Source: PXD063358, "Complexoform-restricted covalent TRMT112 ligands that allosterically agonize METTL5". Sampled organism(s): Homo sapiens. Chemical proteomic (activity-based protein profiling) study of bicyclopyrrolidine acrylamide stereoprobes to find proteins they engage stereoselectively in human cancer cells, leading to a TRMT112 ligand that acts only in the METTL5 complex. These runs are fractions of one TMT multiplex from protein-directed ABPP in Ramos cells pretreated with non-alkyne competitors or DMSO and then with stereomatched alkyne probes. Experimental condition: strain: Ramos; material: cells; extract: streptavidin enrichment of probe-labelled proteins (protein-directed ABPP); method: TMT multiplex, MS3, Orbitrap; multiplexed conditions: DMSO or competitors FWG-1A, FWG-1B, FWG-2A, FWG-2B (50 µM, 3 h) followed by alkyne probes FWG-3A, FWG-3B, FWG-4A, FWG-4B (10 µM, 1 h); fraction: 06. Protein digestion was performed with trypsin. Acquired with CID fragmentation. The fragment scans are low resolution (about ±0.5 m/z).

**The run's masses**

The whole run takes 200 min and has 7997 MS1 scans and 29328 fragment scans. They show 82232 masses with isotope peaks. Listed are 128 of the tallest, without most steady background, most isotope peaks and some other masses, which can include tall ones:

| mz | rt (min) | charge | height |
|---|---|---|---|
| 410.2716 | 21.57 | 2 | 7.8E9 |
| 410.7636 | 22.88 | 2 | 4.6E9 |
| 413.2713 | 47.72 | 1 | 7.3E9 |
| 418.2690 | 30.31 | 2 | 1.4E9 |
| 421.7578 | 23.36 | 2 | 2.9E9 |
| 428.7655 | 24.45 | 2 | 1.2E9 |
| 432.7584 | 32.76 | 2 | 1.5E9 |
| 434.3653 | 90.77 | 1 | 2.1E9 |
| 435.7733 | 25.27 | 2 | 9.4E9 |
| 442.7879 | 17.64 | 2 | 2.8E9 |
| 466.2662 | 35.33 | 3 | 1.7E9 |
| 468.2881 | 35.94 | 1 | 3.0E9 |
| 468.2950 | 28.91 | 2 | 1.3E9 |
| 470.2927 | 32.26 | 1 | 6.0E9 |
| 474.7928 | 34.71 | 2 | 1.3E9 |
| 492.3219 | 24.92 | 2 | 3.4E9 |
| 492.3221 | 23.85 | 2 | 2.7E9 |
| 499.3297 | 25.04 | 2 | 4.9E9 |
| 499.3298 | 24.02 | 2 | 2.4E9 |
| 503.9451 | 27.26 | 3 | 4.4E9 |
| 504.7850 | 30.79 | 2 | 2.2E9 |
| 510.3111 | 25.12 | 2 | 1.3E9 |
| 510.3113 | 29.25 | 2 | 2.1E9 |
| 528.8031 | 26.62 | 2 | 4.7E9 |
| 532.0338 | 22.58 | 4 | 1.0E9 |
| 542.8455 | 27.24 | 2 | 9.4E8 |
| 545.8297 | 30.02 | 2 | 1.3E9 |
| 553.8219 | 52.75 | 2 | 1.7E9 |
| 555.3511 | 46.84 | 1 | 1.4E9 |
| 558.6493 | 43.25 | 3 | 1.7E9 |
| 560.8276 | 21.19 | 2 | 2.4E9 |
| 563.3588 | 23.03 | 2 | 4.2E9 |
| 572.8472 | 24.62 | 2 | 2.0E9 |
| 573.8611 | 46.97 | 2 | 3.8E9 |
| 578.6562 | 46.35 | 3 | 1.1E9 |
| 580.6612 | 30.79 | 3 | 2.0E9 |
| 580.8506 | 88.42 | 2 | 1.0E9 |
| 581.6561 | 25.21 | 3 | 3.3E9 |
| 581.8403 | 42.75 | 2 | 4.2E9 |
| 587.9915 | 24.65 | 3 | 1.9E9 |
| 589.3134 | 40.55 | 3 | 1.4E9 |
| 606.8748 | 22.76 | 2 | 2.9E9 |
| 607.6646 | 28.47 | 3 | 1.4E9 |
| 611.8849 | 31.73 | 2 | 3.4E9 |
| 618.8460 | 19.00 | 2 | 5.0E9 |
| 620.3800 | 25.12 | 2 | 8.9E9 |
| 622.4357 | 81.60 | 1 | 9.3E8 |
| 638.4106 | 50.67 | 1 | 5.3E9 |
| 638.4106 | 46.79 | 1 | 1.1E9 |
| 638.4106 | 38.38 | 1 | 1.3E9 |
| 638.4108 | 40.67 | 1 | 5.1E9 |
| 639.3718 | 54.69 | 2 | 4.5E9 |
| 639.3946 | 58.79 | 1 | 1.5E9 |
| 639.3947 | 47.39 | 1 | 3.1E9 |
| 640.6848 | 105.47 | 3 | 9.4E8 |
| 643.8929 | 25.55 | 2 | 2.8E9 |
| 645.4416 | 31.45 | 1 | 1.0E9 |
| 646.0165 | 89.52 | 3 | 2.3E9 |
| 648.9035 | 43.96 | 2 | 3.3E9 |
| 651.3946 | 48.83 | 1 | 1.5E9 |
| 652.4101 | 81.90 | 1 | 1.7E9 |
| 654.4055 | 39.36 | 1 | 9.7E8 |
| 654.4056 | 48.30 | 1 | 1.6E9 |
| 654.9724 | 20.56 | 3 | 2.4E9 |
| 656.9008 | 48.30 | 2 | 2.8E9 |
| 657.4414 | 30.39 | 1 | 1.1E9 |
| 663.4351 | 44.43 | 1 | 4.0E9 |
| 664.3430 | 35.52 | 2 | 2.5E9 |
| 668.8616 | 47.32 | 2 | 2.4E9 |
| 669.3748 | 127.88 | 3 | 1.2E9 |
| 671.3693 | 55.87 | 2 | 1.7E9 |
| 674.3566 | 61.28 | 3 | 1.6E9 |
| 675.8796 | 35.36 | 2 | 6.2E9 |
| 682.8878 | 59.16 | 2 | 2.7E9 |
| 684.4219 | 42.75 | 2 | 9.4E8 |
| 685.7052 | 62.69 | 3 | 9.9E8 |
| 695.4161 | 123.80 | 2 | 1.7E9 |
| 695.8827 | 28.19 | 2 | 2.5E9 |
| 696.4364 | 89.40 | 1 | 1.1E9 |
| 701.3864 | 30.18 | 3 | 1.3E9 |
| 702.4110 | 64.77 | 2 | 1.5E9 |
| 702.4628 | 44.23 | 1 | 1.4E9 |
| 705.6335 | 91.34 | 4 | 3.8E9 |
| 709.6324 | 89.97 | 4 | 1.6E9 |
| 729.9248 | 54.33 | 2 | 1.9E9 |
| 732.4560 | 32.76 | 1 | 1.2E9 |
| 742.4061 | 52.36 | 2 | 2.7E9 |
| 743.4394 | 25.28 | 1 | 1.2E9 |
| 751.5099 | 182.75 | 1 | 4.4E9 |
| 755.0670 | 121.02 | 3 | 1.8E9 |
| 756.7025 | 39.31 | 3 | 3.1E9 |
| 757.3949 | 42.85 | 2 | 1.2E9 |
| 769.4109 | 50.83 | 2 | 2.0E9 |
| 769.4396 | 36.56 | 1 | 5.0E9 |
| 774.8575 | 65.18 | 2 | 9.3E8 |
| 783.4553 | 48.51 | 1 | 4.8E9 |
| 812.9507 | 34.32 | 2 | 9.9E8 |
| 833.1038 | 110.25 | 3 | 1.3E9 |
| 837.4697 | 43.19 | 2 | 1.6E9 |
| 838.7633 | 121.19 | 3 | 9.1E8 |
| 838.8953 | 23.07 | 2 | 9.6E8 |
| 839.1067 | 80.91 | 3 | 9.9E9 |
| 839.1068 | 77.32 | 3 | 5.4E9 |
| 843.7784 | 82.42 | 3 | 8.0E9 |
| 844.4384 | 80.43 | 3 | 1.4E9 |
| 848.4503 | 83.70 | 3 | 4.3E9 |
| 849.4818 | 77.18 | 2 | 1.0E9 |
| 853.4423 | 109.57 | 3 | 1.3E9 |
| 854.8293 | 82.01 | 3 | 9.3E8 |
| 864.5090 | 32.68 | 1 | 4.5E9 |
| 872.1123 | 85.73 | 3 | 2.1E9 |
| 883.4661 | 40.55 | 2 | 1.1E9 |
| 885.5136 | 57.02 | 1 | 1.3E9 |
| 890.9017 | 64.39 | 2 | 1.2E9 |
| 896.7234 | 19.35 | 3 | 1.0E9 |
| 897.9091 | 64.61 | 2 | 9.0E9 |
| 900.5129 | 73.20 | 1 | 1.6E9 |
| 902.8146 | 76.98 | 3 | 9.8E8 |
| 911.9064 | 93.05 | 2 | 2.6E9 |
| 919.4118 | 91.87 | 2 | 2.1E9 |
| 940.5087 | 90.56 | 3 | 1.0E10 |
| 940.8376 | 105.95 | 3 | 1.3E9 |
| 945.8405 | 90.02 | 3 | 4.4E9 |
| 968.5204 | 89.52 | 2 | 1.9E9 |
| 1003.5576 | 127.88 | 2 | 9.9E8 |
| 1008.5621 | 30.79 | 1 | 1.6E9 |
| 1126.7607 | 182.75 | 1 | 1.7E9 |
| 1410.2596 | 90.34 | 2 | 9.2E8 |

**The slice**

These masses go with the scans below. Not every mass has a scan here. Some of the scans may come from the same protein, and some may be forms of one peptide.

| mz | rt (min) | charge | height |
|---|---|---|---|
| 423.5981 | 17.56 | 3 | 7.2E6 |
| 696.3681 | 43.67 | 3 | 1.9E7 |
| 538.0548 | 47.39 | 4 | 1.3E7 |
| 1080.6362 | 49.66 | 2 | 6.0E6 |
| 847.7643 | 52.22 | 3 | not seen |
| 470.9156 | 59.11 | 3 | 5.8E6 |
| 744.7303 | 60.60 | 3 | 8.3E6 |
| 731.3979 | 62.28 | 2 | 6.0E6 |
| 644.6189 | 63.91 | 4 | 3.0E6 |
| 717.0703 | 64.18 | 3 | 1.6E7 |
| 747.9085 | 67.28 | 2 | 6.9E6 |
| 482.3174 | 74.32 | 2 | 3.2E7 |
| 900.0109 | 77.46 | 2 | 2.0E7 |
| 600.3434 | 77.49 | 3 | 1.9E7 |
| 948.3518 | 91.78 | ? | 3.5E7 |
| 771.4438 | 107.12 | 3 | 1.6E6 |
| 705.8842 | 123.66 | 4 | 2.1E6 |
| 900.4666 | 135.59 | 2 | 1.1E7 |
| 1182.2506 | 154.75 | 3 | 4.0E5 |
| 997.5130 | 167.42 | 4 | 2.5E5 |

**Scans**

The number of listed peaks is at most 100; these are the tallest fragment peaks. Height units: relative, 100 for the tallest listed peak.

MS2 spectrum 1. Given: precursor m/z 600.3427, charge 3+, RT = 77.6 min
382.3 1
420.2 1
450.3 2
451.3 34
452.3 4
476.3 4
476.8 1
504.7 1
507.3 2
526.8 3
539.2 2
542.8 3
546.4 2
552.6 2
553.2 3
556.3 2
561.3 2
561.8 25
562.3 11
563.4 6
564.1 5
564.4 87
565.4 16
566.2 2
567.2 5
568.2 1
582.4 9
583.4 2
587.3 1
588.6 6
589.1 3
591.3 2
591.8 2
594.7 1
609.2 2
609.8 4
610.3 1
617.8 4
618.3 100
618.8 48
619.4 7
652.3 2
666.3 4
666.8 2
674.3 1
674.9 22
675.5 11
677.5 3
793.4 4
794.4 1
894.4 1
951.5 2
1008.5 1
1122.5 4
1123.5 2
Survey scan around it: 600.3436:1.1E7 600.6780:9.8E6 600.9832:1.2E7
Suggested sequence: [TMTpro]-DFPETNNILK[TMTpro]
How sure: 99%
Other possibilities: none in contention
Peak labels:
mz,ion
451.3,y1
452.3,y1 isotope
561.8,b7(2+)
564.4,y2
565.4,y2 isotope
567.2,b2
568.2,b2 isotope
618.3,b8(2+)
674.9,b9(2+)
677.5,y3
793.4,b4
794.4,b4 isotope
1122.5,b7
1123.5,b7 isotope

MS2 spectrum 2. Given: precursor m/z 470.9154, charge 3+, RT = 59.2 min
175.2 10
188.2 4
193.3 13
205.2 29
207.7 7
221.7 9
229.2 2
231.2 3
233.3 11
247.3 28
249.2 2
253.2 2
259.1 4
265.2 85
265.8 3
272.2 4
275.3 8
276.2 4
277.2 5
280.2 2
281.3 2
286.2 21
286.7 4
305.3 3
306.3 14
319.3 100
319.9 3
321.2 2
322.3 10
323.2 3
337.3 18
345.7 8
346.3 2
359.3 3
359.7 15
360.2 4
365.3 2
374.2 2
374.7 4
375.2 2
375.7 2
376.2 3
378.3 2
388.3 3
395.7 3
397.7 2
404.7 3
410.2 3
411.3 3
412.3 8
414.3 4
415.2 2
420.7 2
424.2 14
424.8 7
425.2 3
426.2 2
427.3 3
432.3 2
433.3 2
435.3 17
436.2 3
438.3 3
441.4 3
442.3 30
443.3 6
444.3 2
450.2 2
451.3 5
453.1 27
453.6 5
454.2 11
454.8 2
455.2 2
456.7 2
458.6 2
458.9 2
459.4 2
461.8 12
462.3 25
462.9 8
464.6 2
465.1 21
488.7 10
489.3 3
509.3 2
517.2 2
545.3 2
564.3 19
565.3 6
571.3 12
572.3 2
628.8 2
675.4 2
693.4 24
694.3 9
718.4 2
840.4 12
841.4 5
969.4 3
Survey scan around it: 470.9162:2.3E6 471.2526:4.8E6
Suggested sequence: [TMTpro]-HEFEELFR
How sure: 99%
Other possibilities: none in contention
Peak labels:
mz,ion
175.2,y1
221.7,b1(2+)
286.2,b2(2+)
322.3,y2
359.7,b3(2+)
414.3,a1
420.7,y6(2+)
424.2,b4(2+)
435.3,y3
436.2,y3 isotope
442.3,b1
443.3,b1 isotope
465.1,p-H2O(3+)
488.7,b5(2+)
545.3,b6(2+)
564.3,y4
565.3,y4 isotope
571.3,b2
572.3,b2 isotope
693.4,y5
694.3,y5 isotope
718.4,b3
840.4,y6
841.4,y6 isotope
969.4,y7

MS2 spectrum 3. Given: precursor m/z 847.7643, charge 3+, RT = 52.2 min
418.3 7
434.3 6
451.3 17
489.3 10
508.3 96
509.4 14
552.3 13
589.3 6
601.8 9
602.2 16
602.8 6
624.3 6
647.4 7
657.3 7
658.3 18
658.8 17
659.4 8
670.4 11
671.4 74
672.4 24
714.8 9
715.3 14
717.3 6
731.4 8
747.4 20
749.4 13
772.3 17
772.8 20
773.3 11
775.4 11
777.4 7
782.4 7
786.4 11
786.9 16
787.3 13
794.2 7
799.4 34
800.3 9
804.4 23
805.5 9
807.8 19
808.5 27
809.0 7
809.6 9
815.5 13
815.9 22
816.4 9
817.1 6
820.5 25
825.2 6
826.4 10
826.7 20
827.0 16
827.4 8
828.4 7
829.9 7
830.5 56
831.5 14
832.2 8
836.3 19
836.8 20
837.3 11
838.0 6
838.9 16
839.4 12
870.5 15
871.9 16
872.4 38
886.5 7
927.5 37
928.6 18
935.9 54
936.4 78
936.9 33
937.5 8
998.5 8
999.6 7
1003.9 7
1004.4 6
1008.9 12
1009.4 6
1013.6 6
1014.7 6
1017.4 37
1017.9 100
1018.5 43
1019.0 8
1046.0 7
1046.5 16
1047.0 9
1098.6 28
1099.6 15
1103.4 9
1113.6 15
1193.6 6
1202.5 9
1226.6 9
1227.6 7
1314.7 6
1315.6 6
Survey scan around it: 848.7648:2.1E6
Suggested sequence: DGHHHYEGAVVILDAGAQYGK[TMTpro]
How sure: 99%
Other possibilities: none in contention
Peak labels:
mz,ion
434.3,y1-NH3
451.3,y1
508.3,y2
509.4,y2 isotope
552.3,b10(2+)
602.2,b11(2+)
658.3,b12(2+)
670.4,y10(2+)
671.4,y3
672.4,y3 isotope
715.3,b13(2+)
747.4,b6
772.3,b14(2+)
782.4,y4-NH3
799.4,y4
800.3,y4 isotope
807.8,b15(2+)
836.3,b16(2+)
870.5,y5
871.9,b17(2+)
927.5,y6
928.6,y6 isotope
936.4,b18(2+)
998.5,y7
1004.4,b9
1017.9,b19(2+)
1046.5,b20(2+)
1103.4,b10
1113.6,y8
1202.5,b11
1226.6,y9
1227.6,y9 isotope
1315.6,b12

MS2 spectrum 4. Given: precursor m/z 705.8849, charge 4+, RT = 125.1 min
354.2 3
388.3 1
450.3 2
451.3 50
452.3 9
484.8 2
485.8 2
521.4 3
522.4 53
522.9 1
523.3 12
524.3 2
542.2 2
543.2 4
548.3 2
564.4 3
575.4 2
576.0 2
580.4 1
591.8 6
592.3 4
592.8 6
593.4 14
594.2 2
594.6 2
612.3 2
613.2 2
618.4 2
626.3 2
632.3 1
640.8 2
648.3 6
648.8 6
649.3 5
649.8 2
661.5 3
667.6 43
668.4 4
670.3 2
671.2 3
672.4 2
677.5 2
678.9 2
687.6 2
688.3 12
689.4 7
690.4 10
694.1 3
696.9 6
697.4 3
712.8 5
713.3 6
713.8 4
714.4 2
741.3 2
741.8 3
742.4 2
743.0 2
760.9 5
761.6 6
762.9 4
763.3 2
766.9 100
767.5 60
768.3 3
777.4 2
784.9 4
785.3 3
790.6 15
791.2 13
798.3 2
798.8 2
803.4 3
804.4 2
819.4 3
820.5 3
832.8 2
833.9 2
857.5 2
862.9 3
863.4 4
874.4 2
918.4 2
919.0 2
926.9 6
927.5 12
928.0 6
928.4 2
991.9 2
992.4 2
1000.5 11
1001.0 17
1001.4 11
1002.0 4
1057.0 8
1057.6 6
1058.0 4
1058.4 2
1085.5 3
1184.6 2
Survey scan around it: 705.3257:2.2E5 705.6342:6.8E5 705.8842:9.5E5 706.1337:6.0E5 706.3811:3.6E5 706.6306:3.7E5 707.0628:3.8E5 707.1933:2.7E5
Suggested sequence: no peptide assigned

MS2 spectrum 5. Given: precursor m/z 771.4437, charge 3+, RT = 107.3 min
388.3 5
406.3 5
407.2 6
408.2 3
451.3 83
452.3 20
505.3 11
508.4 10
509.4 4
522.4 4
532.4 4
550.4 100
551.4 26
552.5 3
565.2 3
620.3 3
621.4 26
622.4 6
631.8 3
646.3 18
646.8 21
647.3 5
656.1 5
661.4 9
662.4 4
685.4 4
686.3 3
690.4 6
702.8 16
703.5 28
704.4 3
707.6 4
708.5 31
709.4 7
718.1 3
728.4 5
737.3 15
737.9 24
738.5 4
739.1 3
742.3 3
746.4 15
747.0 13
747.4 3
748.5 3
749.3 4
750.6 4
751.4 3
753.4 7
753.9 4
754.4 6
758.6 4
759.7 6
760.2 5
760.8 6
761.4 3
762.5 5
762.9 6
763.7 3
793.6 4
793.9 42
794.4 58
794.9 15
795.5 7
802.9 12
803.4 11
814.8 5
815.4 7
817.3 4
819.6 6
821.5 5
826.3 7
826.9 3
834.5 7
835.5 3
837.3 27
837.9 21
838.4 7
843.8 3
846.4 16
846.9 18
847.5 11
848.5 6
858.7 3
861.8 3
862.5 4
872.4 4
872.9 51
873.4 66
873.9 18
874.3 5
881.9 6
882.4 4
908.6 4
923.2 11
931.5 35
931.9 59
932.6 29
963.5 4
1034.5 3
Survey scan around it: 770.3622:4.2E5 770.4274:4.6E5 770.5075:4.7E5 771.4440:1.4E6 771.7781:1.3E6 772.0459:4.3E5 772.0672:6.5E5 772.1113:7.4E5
Suggested sequence: [TMTpro]-ESVTIEAQELSLSAVK[TMTpro]
How sure: 99%
Other possibilities: none in contention
Peak labels:
mz,ion
451.3,y1
452.3,y1 isotope
550.4,y2
551.4,y2 isotope
620.3,b3
621.4,y3
622.4,y3 isotope
646.8,b9(2+)
702.8,b10(2+)
708.5,y4
709.4,y4 isotope
746.4,b11(2+)
793.9,b12-H2O(2+)
802.9,b12(2+)
821.5,y5
834.5,b5
835.5,b5 isotope
846.4,b13(2+)
872.9,b14-H2O(2+)
908.6,y6
931.9,b15(2+)
963.5,b6
1034.5,b7

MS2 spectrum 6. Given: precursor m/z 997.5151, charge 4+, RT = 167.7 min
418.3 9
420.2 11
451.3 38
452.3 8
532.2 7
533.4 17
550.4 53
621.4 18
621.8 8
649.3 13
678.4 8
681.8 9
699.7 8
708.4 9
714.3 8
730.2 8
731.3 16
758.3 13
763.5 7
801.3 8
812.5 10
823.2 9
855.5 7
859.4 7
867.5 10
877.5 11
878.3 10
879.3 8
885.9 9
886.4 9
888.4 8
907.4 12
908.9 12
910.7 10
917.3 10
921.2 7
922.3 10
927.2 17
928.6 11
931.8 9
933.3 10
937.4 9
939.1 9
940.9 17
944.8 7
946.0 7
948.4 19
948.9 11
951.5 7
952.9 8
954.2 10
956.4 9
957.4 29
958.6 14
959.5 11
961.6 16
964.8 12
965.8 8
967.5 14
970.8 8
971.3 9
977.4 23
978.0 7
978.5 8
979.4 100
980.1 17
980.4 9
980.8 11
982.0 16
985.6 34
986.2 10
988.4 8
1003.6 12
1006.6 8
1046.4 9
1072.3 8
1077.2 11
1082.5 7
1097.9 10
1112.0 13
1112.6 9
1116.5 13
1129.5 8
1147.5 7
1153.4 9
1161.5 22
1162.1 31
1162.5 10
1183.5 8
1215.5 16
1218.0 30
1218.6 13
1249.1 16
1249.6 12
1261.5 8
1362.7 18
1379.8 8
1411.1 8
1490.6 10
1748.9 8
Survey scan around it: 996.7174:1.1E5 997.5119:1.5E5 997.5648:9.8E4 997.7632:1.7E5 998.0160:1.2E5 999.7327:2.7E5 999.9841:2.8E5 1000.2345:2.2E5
Suggested sequence: [TMTpro]-DLPQTM[Oxidation]DQIQDQFNDLVISDGSSLEDLVVK[TMTpro]
How sure: 90%
Other possibilities: none in contention
Peak labels:
mz,ion
420.2,b1
451.3,y1
452.3,y1 isotope
533.4,b2 or y2-NH3
550.4,y2
649.3,y3
758.3,b4
859.4,b5
877.5,y5
1112.0,b16(2+)
1162.1,b17(2+)
1218.0,b18(2+)
1249.1,y20(2+)
1249.6,b8
1261.5,b19(2+)
1362.7,b9
1490.6,b10

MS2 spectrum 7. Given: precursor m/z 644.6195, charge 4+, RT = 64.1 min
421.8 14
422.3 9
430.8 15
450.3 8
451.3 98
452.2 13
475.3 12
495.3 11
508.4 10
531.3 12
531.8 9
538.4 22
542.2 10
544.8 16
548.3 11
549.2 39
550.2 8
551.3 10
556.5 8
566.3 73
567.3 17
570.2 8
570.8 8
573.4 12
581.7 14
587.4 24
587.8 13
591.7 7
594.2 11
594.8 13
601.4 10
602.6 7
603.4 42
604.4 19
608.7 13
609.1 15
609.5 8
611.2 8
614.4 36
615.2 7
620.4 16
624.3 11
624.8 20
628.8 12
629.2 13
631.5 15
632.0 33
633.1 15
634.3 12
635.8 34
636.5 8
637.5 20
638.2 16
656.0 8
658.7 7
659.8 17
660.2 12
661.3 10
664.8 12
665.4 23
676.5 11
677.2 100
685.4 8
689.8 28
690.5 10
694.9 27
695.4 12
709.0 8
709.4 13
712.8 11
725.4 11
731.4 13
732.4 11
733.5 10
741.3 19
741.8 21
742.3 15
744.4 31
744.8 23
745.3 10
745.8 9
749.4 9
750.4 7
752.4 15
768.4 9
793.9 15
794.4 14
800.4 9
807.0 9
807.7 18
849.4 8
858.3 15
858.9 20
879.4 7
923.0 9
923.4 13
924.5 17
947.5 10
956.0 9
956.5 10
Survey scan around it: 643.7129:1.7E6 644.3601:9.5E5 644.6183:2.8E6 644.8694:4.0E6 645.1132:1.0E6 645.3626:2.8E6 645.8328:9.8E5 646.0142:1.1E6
Suggested sequence: GLQK[TMTpro]EEVVLLTHGDSVDK[TMTpro]
How sure: 99%
Other possibilities: none in contention
Peak labels:
mz,ion
451.3,y1
452.2,y1 isotope
566.3,y2
567.3,y2 isotope
665.4,y3
694.9,y10(2+)
731.4,b4
744.4,y11(2+)
752.4,y4
793.9,y12(2+)
923.0,y14(2+)
924.5,y6

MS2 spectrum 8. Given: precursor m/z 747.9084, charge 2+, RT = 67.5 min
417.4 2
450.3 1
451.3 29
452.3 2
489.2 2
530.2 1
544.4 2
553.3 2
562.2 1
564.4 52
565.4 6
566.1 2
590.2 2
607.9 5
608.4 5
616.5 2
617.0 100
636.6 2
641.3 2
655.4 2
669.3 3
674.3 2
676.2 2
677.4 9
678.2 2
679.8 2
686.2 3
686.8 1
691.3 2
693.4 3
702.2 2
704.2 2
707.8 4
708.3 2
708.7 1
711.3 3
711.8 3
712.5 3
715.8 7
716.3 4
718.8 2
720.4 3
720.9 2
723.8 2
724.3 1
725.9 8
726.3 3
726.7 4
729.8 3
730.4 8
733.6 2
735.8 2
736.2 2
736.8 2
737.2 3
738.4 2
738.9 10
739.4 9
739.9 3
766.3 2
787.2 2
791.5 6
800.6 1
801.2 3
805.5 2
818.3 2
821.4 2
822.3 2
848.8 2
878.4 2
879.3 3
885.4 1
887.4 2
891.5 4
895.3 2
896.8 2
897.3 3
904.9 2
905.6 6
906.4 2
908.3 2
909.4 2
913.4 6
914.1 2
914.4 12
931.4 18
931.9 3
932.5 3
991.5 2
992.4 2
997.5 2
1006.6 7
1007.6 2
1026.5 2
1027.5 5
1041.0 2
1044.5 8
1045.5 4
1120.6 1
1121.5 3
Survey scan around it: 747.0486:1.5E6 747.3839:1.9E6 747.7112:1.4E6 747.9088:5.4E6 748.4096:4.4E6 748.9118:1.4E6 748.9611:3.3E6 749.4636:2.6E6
Compared with scan 1, this peptide measures about 304.20 Da lighter. Recurring here: that scan's y1, y2 and y3. Shifted by that mass: that scan's b4 to 489.2, b7 to 818.3.
Suggested sequence: DFPETNNILK[TMTpro]
How sure: 99%
Other possibilities: none in contention
Peak labels:
mz,ion
451.3,y1
452.3,y1 isotope
489.2,b4
564.4,y2
565.4,y2 isotope
617.0,y8(2+)
677.4,y3
738.9,p-H2O(2+)
791.5,y4
801.2,b7-NH3
818.3,b7
905.6,y5
906.4,y5 isotope
913.4,b8-H2O
914.4,b8-NH3
931.4,b8
1006.6,y6
1007.6,y6 isotope
1026.5,b9-H2O
1027.5,b9-NH3
1044.5,b9
1045.5,b9 isotope

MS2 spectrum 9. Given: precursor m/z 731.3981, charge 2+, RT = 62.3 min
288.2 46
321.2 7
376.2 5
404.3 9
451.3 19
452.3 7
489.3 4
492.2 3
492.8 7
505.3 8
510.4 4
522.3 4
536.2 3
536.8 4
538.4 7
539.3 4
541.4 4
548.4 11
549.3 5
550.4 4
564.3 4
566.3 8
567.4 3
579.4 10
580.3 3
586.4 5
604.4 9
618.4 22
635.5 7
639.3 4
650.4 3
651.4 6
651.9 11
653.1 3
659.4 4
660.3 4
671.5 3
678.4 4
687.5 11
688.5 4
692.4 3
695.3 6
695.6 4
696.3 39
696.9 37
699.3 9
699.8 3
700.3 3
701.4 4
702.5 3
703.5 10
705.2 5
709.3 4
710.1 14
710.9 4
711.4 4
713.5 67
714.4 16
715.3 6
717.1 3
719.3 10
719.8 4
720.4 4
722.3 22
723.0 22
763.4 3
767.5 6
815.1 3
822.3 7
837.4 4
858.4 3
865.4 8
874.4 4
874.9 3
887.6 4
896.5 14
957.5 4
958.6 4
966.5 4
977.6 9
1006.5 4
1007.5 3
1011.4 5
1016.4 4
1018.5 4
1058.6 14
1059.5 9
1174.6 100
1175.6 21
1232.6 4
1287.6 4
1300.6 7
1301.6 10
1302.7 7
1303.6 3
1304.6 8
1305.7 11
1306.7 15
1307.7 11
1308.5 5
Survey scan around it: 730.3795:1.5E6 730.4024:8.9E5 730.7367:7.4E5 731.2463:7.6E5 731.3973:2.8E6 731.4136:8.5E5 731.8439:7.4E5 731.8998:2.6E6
Suggested sequence: [TMTpro]-VTVYEYDIR
How sure: 99%
Other possibilities: none in contention
Peak labels:
mz,ion
288.2,y2
376.2,a1
404.3,b1
505.3,b2
548.4,y4-H2O
566.3,y4
567.4,y4 isotope
586.4,b3-H2O
604.4,b3
678.4,y5-NH3
695.3,y5
722.3,p-H2O(2+)
767.5,b4
858.4,y6
896.5,b5
957.5,y7
1058.6,y8
1174.6,b7
1175.6,b7 isotope
1287.6,b8

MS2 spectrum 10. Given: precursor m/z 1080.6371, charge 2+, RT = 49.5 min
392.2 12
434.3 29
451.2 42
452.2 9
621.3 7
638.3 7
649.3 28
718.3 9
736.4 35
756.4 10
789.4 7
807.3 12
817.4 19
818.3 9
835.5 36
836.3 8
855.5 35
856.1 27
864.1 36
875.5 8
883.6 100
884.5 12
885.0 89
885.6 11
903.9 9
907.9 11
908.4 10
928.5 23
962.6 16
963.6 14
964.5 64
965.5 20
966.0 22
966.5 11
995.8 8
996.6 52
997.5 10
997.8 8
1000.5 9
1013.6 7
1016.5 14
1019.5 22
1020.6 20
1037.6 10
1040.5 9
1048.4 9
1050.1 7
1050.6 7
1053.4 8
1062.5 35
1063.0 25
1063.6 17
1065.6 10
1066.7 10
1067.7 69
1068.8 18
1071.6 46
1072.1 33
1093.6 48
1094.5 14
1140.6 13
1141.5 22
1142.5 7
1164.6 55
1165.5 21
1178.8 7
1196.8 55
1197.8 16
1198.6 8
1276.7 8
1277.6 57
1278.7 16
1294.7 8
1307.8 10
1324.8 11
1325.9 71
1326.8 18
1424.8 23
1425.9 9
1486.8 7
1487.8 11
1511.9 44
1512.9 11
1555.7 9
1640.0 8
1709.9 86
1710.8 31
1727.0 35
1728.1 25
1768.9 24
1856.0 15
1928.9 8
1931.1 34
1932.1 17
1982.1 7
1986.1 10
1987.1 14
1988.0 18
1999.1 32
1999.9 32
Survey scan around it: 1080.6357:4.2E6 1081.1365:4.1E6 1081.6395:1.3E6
Suggested sequence: [TMTpro]-ESQSVEEALK[TMTpro]K[TMTpro]
How sure: 99%
Other possibilities: none in contention
Peak labels:
mz,ion
434.3,b1
451.2,y1
452.2,y1 isotope
621.3,a3
649.3,b3
718.3,b4-H2O
736.4,b4
756.4,y8(2+)
817.4,b5-H2O
818.3,b5-H2O isotope
835.5,b5
836.3,b5 isotope
864.1,y10(2+)
883.6,y2
884.5,y2 isotope
964.5,b6
965.5,b6 isotope
996.6,y3
997.5,y3 isotope
1050.6,y4-NH3
1067.7,y4
1068.8,y4 isotope
1071.6,p-H2O(2+)
1093.6,b7
1094.5,b7 isotope
1164.6,b8
1165.5,b8 isotope
1178.8,y5-H2O
1196.8,y5
1197.8,y5 isotope
1277.6,b9
1278.7,b9 isotope
1307.8,y6-H2O
1325.9,y6
1326.8,y6 isotope
1424.8,y7
1425.9,y7 isotope
1511.9,y8
1512.9,y8 isotope
1640.0,y9
1709.9,b10
1710.8,b10 isotope
1727.0,y10
1728.1,y10 isotope

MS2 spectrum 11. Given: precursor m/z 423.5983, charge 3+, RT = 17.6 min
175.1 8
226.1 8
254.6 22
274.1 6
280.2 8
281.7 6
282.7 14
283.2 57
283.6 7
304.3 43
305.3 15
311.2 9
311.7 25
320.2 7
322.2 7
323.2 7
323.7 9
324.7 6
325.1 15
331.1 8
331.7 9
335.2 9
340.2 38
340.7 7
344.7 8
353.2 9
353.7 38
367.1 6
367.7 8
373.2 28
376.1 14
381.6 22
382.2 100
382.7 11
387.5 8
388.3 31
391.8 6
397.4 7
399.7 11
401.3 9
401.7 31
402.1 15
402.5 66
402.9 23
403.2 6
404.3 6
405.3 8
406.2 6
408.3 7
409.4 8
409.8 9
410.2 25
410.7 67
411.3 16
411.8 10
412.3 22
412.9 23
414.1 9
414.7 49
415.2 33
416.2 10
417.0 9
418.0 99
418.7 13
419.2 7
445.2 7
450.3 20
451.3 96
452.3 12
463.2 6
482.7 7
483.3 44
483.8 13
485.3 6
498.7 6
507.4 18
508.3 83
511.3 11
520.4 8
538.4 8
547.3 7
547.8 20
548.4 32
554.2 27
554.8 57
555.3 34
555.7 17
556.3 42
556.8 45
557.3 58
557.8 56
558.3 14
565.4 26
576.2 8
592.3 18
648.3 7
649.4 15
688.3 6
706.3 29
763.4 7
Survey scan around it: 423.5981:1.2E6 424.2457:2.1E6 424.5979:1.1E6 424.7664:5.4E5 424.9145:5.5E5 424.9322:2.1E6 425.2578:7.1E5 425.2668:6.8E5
Suggested sequence: [TMTpro]-SGQAIGK[TMTpro]
How sure: 85%
Other possibilities: other (prob. 15%)
Peak labels:
mz,ion
409.8,b6(2+)
410.7,y5(2+)
418.0,p-H2O(3+)
451.3,y1
452.3,y1 isotope
508.3,y2
648.3,b4

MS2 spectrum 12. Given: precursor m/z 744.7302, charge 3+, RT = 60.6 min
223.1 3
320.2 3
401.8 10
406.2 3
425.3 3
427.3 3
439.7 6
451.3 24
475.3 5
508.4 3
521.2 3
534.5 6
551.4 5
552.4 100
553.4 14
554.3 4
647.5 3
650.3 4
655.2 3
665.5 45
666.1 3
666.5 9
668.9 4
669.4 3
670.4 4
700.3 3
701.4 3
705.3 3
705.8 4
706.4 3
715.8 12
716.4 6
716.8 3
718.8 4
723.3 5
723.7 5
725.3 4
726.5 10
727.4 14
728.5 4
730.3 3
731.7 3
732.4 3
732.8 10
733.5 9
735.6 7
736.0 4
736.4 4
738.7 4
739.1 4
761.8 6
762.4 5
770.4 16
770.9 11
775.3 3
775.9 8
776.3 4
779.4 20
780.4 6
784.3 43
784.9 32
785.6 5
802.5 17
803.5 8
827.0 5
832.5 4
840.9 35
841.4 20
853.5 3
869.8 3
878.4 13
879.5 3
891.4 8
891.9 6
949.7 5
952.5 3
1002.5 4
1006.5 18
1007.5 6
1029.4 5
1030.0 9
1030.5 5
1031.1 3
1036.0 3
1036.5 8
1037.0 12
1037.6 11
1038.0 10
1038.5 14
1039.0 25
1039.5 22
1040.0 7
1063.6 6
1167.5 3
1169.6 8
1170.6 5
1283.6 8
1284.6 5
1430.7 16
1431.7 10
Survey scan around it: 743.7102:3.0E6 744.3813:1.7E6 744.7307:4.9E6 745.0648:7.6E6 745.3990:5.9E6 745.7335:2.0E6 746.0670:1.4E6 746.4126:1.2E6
Suggested sequence: [TMTpro]-SEEEVQYNFHITK[TMTpro]
How sure: 99%
Other possibilities: none in contention
Peak labels:
mz,ion
401.8,y4(2+)
451.3,y1
475.3,y5(2+)
521.2,b2
552.4,y2
553.4,y2 isotope
647.5,y3-H2O
650.3,b3
665.5,y3
715.8,b9(2+)
727.4,y9(2+)
779.4,b4
780.4,b4 isotope
784.3,b10(2+)
802.5,y4
803.5,y4 isotope
840.9,b11(2+)
878.4,b5
879.5,b5 isotope
891.4,b12(2+)
949.7,y5
1006.5,b6
1007.5,b6 isotope
1063.6,y6
1169.6,b7
1170.6,b7 isotope
1283.6,b8
1284.6,b8 isotope
1430.7,b9
1431.7,b9 isotope

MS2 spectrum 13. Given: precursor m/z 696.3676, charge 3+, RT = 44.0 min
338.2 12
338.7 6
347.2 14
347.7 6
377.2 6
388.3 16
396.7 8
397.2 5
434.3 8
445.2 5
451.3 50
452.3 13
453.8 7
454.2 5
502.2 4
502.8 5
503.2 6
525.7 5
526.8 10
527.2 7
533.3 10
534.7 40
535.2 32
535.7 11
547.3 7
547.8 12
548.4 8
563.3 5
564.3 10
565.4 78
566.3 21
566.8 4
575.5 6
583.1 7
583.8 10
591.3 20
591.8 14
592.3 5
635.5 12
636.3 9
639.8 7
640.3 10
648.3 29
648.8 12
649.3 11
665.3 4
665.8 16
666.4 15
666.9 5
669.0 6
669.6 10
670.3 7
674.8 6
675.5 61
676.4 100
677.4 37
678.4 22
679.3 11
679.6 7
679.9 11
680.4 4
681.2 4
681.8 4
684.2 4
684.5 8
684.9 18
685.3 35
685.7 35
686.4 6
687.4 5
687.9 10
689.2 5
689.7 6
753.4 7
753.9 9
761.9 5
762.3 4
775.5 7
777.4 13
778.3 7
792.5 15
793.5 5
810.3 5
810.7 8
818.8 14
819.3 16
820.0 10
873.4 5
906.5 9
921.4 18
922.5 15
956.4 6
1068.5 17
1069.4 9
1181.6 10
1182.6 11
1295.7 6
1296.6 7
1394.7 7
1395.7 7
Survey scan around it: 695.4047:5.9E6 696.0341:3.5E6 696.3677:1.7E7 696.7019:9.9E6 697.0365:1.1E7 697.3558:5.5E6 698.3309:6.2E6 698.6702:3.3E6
Suggested sequence: [TMTpro]-GSPGMDGFQGMPGLK[TMTpro]
How sure: 75%
Other possibilities: [TMTpro]-ELETENEERNSK[TMTpro] as its M+1 isotope (prob. 5%); other (prob. 20%)
Another sequence also explains some of the peaks.
Peak labels, assuming the first:
mz,ion
434.3,y1-NH3
451.3,y1
452.3,y1 isotope
527.2,b8(2+)
564.3,y2
591.3,b9(2+) or y8(2+)
676.4,b11-H2O(2+)
685.3,b11(2+)
818.8,b14(2+)
906.5,y6 or b7
1181.6,b9 or y8

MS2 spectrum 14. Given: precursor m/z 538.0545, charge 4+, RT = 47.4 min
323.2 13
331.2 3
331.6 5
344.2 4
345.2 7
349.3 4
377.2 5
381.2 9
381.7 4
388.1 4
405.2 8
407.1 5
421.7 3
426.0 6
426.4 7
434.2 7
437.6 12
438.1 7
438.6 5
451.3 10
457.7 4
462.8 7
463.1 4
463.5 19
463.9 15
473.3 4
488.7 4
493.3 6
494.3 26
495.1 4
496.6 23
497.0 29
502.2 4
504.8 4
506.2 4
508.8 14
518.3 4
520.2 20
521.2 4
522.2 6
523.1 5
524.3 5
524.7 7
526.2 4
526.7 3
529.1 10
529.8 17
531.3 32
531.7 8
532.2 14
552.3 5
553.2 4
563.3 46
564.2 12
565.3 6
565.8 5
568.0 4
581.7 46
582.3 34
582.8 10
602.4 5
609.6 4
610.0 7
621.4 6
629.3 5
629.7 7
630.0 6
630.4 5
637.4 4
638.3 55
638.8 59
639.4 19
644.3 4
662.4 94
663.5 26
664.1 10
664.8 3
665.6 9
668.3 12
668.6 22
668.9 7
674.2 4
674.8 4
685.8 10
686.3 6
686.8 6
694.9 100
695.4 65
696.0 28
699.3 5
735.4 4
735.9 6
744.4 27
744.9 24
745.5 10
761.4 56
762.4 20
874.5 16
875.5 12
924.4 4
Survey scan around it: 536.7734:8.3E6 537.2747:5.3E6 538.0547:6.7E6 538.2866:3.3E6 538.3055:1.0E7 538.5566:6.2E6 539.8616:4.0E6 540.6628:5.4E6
Against scan 7, the neutral mass is about 426.26 Da lighter. Recurring here: scan 7's y1, y3, y10(2+) and y11(2+).
Suggested sequence: [TMTpro]-EEVVLLTHGDSVDK[TMTpro]
How sure: 99%
Other possibilities: none in contention
Peak labels:
mz,ion
451.3,y1
529.8,y12(3+)
531.3,y7(2+)
563.3,b2
564.2,b2 isotope
581.7,y8(2+)
638.8,y9(2+)
662.4,b3
663.5,b3 isotope
665.6,y3
694.9,y10(2+)
744.4,y11(2+)
761.4,b4
762.4,b4 isotope
874.5,b5

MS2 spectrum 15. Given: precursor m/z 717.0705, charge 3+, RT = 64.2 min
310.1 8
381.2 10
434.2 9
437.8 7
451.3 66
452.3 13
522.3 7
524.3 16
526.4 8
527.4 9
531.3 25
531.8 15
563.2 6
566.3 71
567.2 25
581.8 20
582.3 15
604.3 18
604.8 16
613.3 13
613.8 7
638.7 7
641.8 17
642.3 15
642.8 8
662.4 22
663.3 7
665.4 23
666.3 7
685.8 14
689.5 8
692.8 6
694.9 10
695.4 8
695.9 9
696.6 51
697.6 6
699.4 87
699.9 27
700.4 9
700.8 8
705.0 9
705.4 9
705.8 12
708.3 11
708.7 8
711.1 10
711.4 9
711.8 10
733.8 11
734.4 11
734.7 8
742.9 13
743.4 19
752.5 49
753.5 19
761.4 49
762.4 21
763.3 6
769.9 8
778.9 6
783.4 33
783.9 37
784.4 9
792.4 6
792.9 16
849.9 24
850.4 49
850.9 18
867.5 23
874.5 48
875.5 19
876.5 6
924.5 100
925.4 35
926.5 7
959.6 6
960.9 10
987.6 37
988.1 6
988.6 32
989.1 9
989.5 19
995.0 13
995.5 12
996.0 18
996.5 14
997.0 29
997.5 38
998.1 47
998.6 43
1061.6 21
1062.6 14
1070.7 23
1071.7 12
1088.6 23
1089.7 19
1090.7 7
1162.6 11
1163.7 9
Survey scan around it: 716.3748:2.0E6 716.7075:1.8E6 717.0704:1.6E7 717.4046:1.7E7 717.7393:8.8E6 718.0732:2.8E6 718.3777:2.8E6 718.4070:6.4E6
Same neutral mass as scan 14, at another charge, but 17 min later. Shared peaks include that scan's b3, b4, b5, y1, y3, y7(2+), y8(2+) and y10(2+).
Suggested sequence: [TMTpro]-EEVVLLTHGDSVDK[TMTpro]
How sure: 99%
Other possibilities: none in contention
Peak labels:
mz,ion
451.3,y1
452.3,y1 isotope
522.3,y7-H2O(2+)
531.3,y7(2+)
563.2,b2
566.3,y2
567.2,y2 isotope
581.8,y8(2+)
613.3,b8(2+)
641.8,b9(2+)
662.4,b3
663.3,b3 isotope
665.4,y3
666.3,y3 isotope
694.9,y10(2+)
699.4,b10(2+)
711.1,p-H2O(3+)
742.9,b11(2+)
752.5,y4
753.5,y4 isotope
761.4,b4
762.4,b4 isotope
783.4,b12-H2O(2+)
792.9,b12(2+)
867.5,y5
874.5,b5
875.5,b5 isotope
924.5,y6
925.4,y6 isotope
959.6,a6
987.6,b6
1061.6,y7
1062.6,y7 isotope
1070.7,b7-H2O
1071.7,b7-H2O isotope
1088.6,b7
1089.7,b7 isotope
1162.6,y8
1163.7,y8 isotope

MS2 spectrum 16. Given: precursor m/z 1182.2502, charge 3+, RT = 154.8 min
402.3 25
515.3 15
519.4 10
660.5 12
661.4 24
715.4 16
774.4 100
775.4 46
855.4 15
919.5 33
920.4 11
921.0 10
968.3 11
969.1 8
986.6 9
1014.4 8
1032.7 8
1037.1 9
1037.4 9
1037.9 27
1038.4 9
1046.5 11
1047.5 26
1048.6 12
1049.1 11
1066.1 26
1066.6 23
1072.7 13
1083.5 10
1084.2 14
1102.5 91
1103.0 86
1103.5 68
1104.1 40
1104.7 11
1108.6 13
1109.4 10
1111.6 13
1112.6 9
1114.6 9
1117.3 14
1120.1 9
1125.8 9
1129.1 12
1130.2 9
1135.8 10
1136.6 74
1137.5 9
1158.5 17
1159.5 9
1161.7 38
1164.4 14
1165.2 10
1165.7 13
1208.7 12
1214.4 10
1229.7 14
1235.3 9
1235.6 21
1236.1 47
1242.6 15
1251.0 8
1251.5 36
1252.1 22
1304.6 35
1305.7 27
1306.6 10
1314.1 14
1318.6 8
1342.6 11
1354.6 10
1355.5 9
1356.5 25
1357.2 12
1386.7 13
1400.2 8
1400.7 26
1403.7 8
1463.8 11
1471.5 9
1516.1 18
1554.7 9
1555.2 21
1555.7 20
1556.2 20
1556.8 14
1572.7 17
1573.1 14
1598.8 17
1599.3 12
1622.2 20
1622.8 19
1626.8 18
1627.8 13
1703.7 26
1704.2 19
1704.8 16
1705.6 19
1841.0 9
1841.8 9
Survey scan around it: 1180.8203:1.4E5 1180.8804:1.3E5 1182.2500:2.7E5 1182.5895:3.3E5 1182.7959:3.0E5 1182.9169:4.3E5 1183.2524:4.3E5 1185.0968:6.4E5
Suggested sequence: [TMTpro]-TLAALPDQDSFYDVTDALEQQGM[Oxidation]EALVQR
How sure: 99%
Other possibilities: none in contention
Peak labels:
mz,ion
402.3,y3
515.3,y4
519.4,b2
661.4,b4
715.4,y6
774.4,b5
775.4,b5 isotope
919.5,y8
920.4,y8 isotope
921.0,b14(2+)
986.6,b7
1047.5,y9
1048.6,y9 isotope
1114.6,b8
1158.5,y20(2+) or y10-NH3
1229.7,b9
1304.6,y11
1305.7,y11 isotope
1463.8,b11
1572.7,b26(2+)
1626.8,b12
1627.8,b12 isotope
1841.0,b14
1841.8,b14 isotope

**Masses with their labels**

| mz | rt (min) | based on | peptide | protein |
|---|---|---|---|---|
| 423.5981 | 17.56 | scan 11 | [TMTpro]-SGQAIGK[TMTpro] | HELQ (or a close relative) |
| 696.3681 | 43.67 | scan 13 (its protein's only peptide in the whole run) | [TMTpro]-GSPGMDGFQGMPGLK[TMTpro] (uncertain) | COL4A2, if the peptide is right (rests on one peptide) |
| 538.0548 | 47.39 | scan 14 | [TMTpro]-EEVVLLTHGDSVDK[TMTpro] | GMPS |
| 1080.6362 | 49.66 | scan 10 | [TMTpro]-ESQSVEEALK[TMTpro]K[TMTpro] | GMPS |
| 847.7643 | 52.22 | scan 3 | DGHHHYEGAVVILDAGAQYGK[TMTpro] | GMPS |
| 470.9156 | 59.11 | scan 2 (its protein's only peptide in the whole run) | [TMTpro]-HEFEELFR | UBA7 (rests on one peptide) |
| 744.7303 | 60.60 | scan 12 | [TMTpro]-SEEEVQYNFHITK[TMTpro] | HELQ |
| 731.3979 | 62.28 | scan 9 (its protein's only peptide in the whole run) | [TMTpro]-VTVYEYDIR | KBTBD6 (rests on one peptide) |
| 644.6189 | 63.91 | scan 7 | GLQK[TMTpro]EEVVLLTHGDSVDK[TMTpro] | GMPS |
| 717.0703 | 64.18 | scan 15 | [TMTpro]-EEVVLLTHGDSVDK[TMTpro] | GMPS |
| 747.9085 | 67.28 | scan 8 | DFPETNNILK[TMTpro] | GMPS |
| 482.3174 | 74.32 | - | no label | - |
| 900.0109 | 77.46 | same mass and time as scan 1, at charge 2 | [TMTpro]-DFPETNNILK[TMTpro] | GMPS |
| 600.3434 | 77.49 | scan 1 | [TMTpro]-DFPETNNILK[TMTpro] | GMPS |
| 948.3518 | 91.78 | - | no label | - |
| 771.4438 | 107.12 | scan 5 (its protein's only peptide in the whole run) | [TMTpro]-ESVTIEAQELSLSAVK[TMTpro] | PRKD3 (rests on one peptide) |
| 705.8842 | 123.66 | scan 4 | no label | - |
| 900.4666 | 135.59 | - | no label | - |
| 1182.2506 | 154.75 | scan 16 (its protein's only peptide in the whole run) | [TMTpro]-TLAALPDQDSFYDVTDALEQQGM[Oxidation]EALVQR | FHOD1 (rests on one peptide) |
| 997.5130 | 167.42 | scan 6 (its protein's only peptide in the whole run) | [TMTpro]-DLPQTM[Oxidation]DQIQDQFNDLVISDGSSLEDLVVK[TMTpro] | PAIP2 (rests on one peptide) |

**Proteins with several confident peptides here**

- Scans 1, 3, 7, 8, 10, 14 and 15: 5 peptides of GMP synthase [glutamine-hydrolyzing] (GMPS, P49915). These scans cover residues 19-39, 142-159, 279-289 and 458-467 of its 693 residues.
- Scans 11 and 12: 2 peptides of Helicase POLQ-like (HELQ, Q8TDG4). These scans cover residues 820-832 and 919-925 of its 1101 residues. 1 of the peptides could also come from a close relative.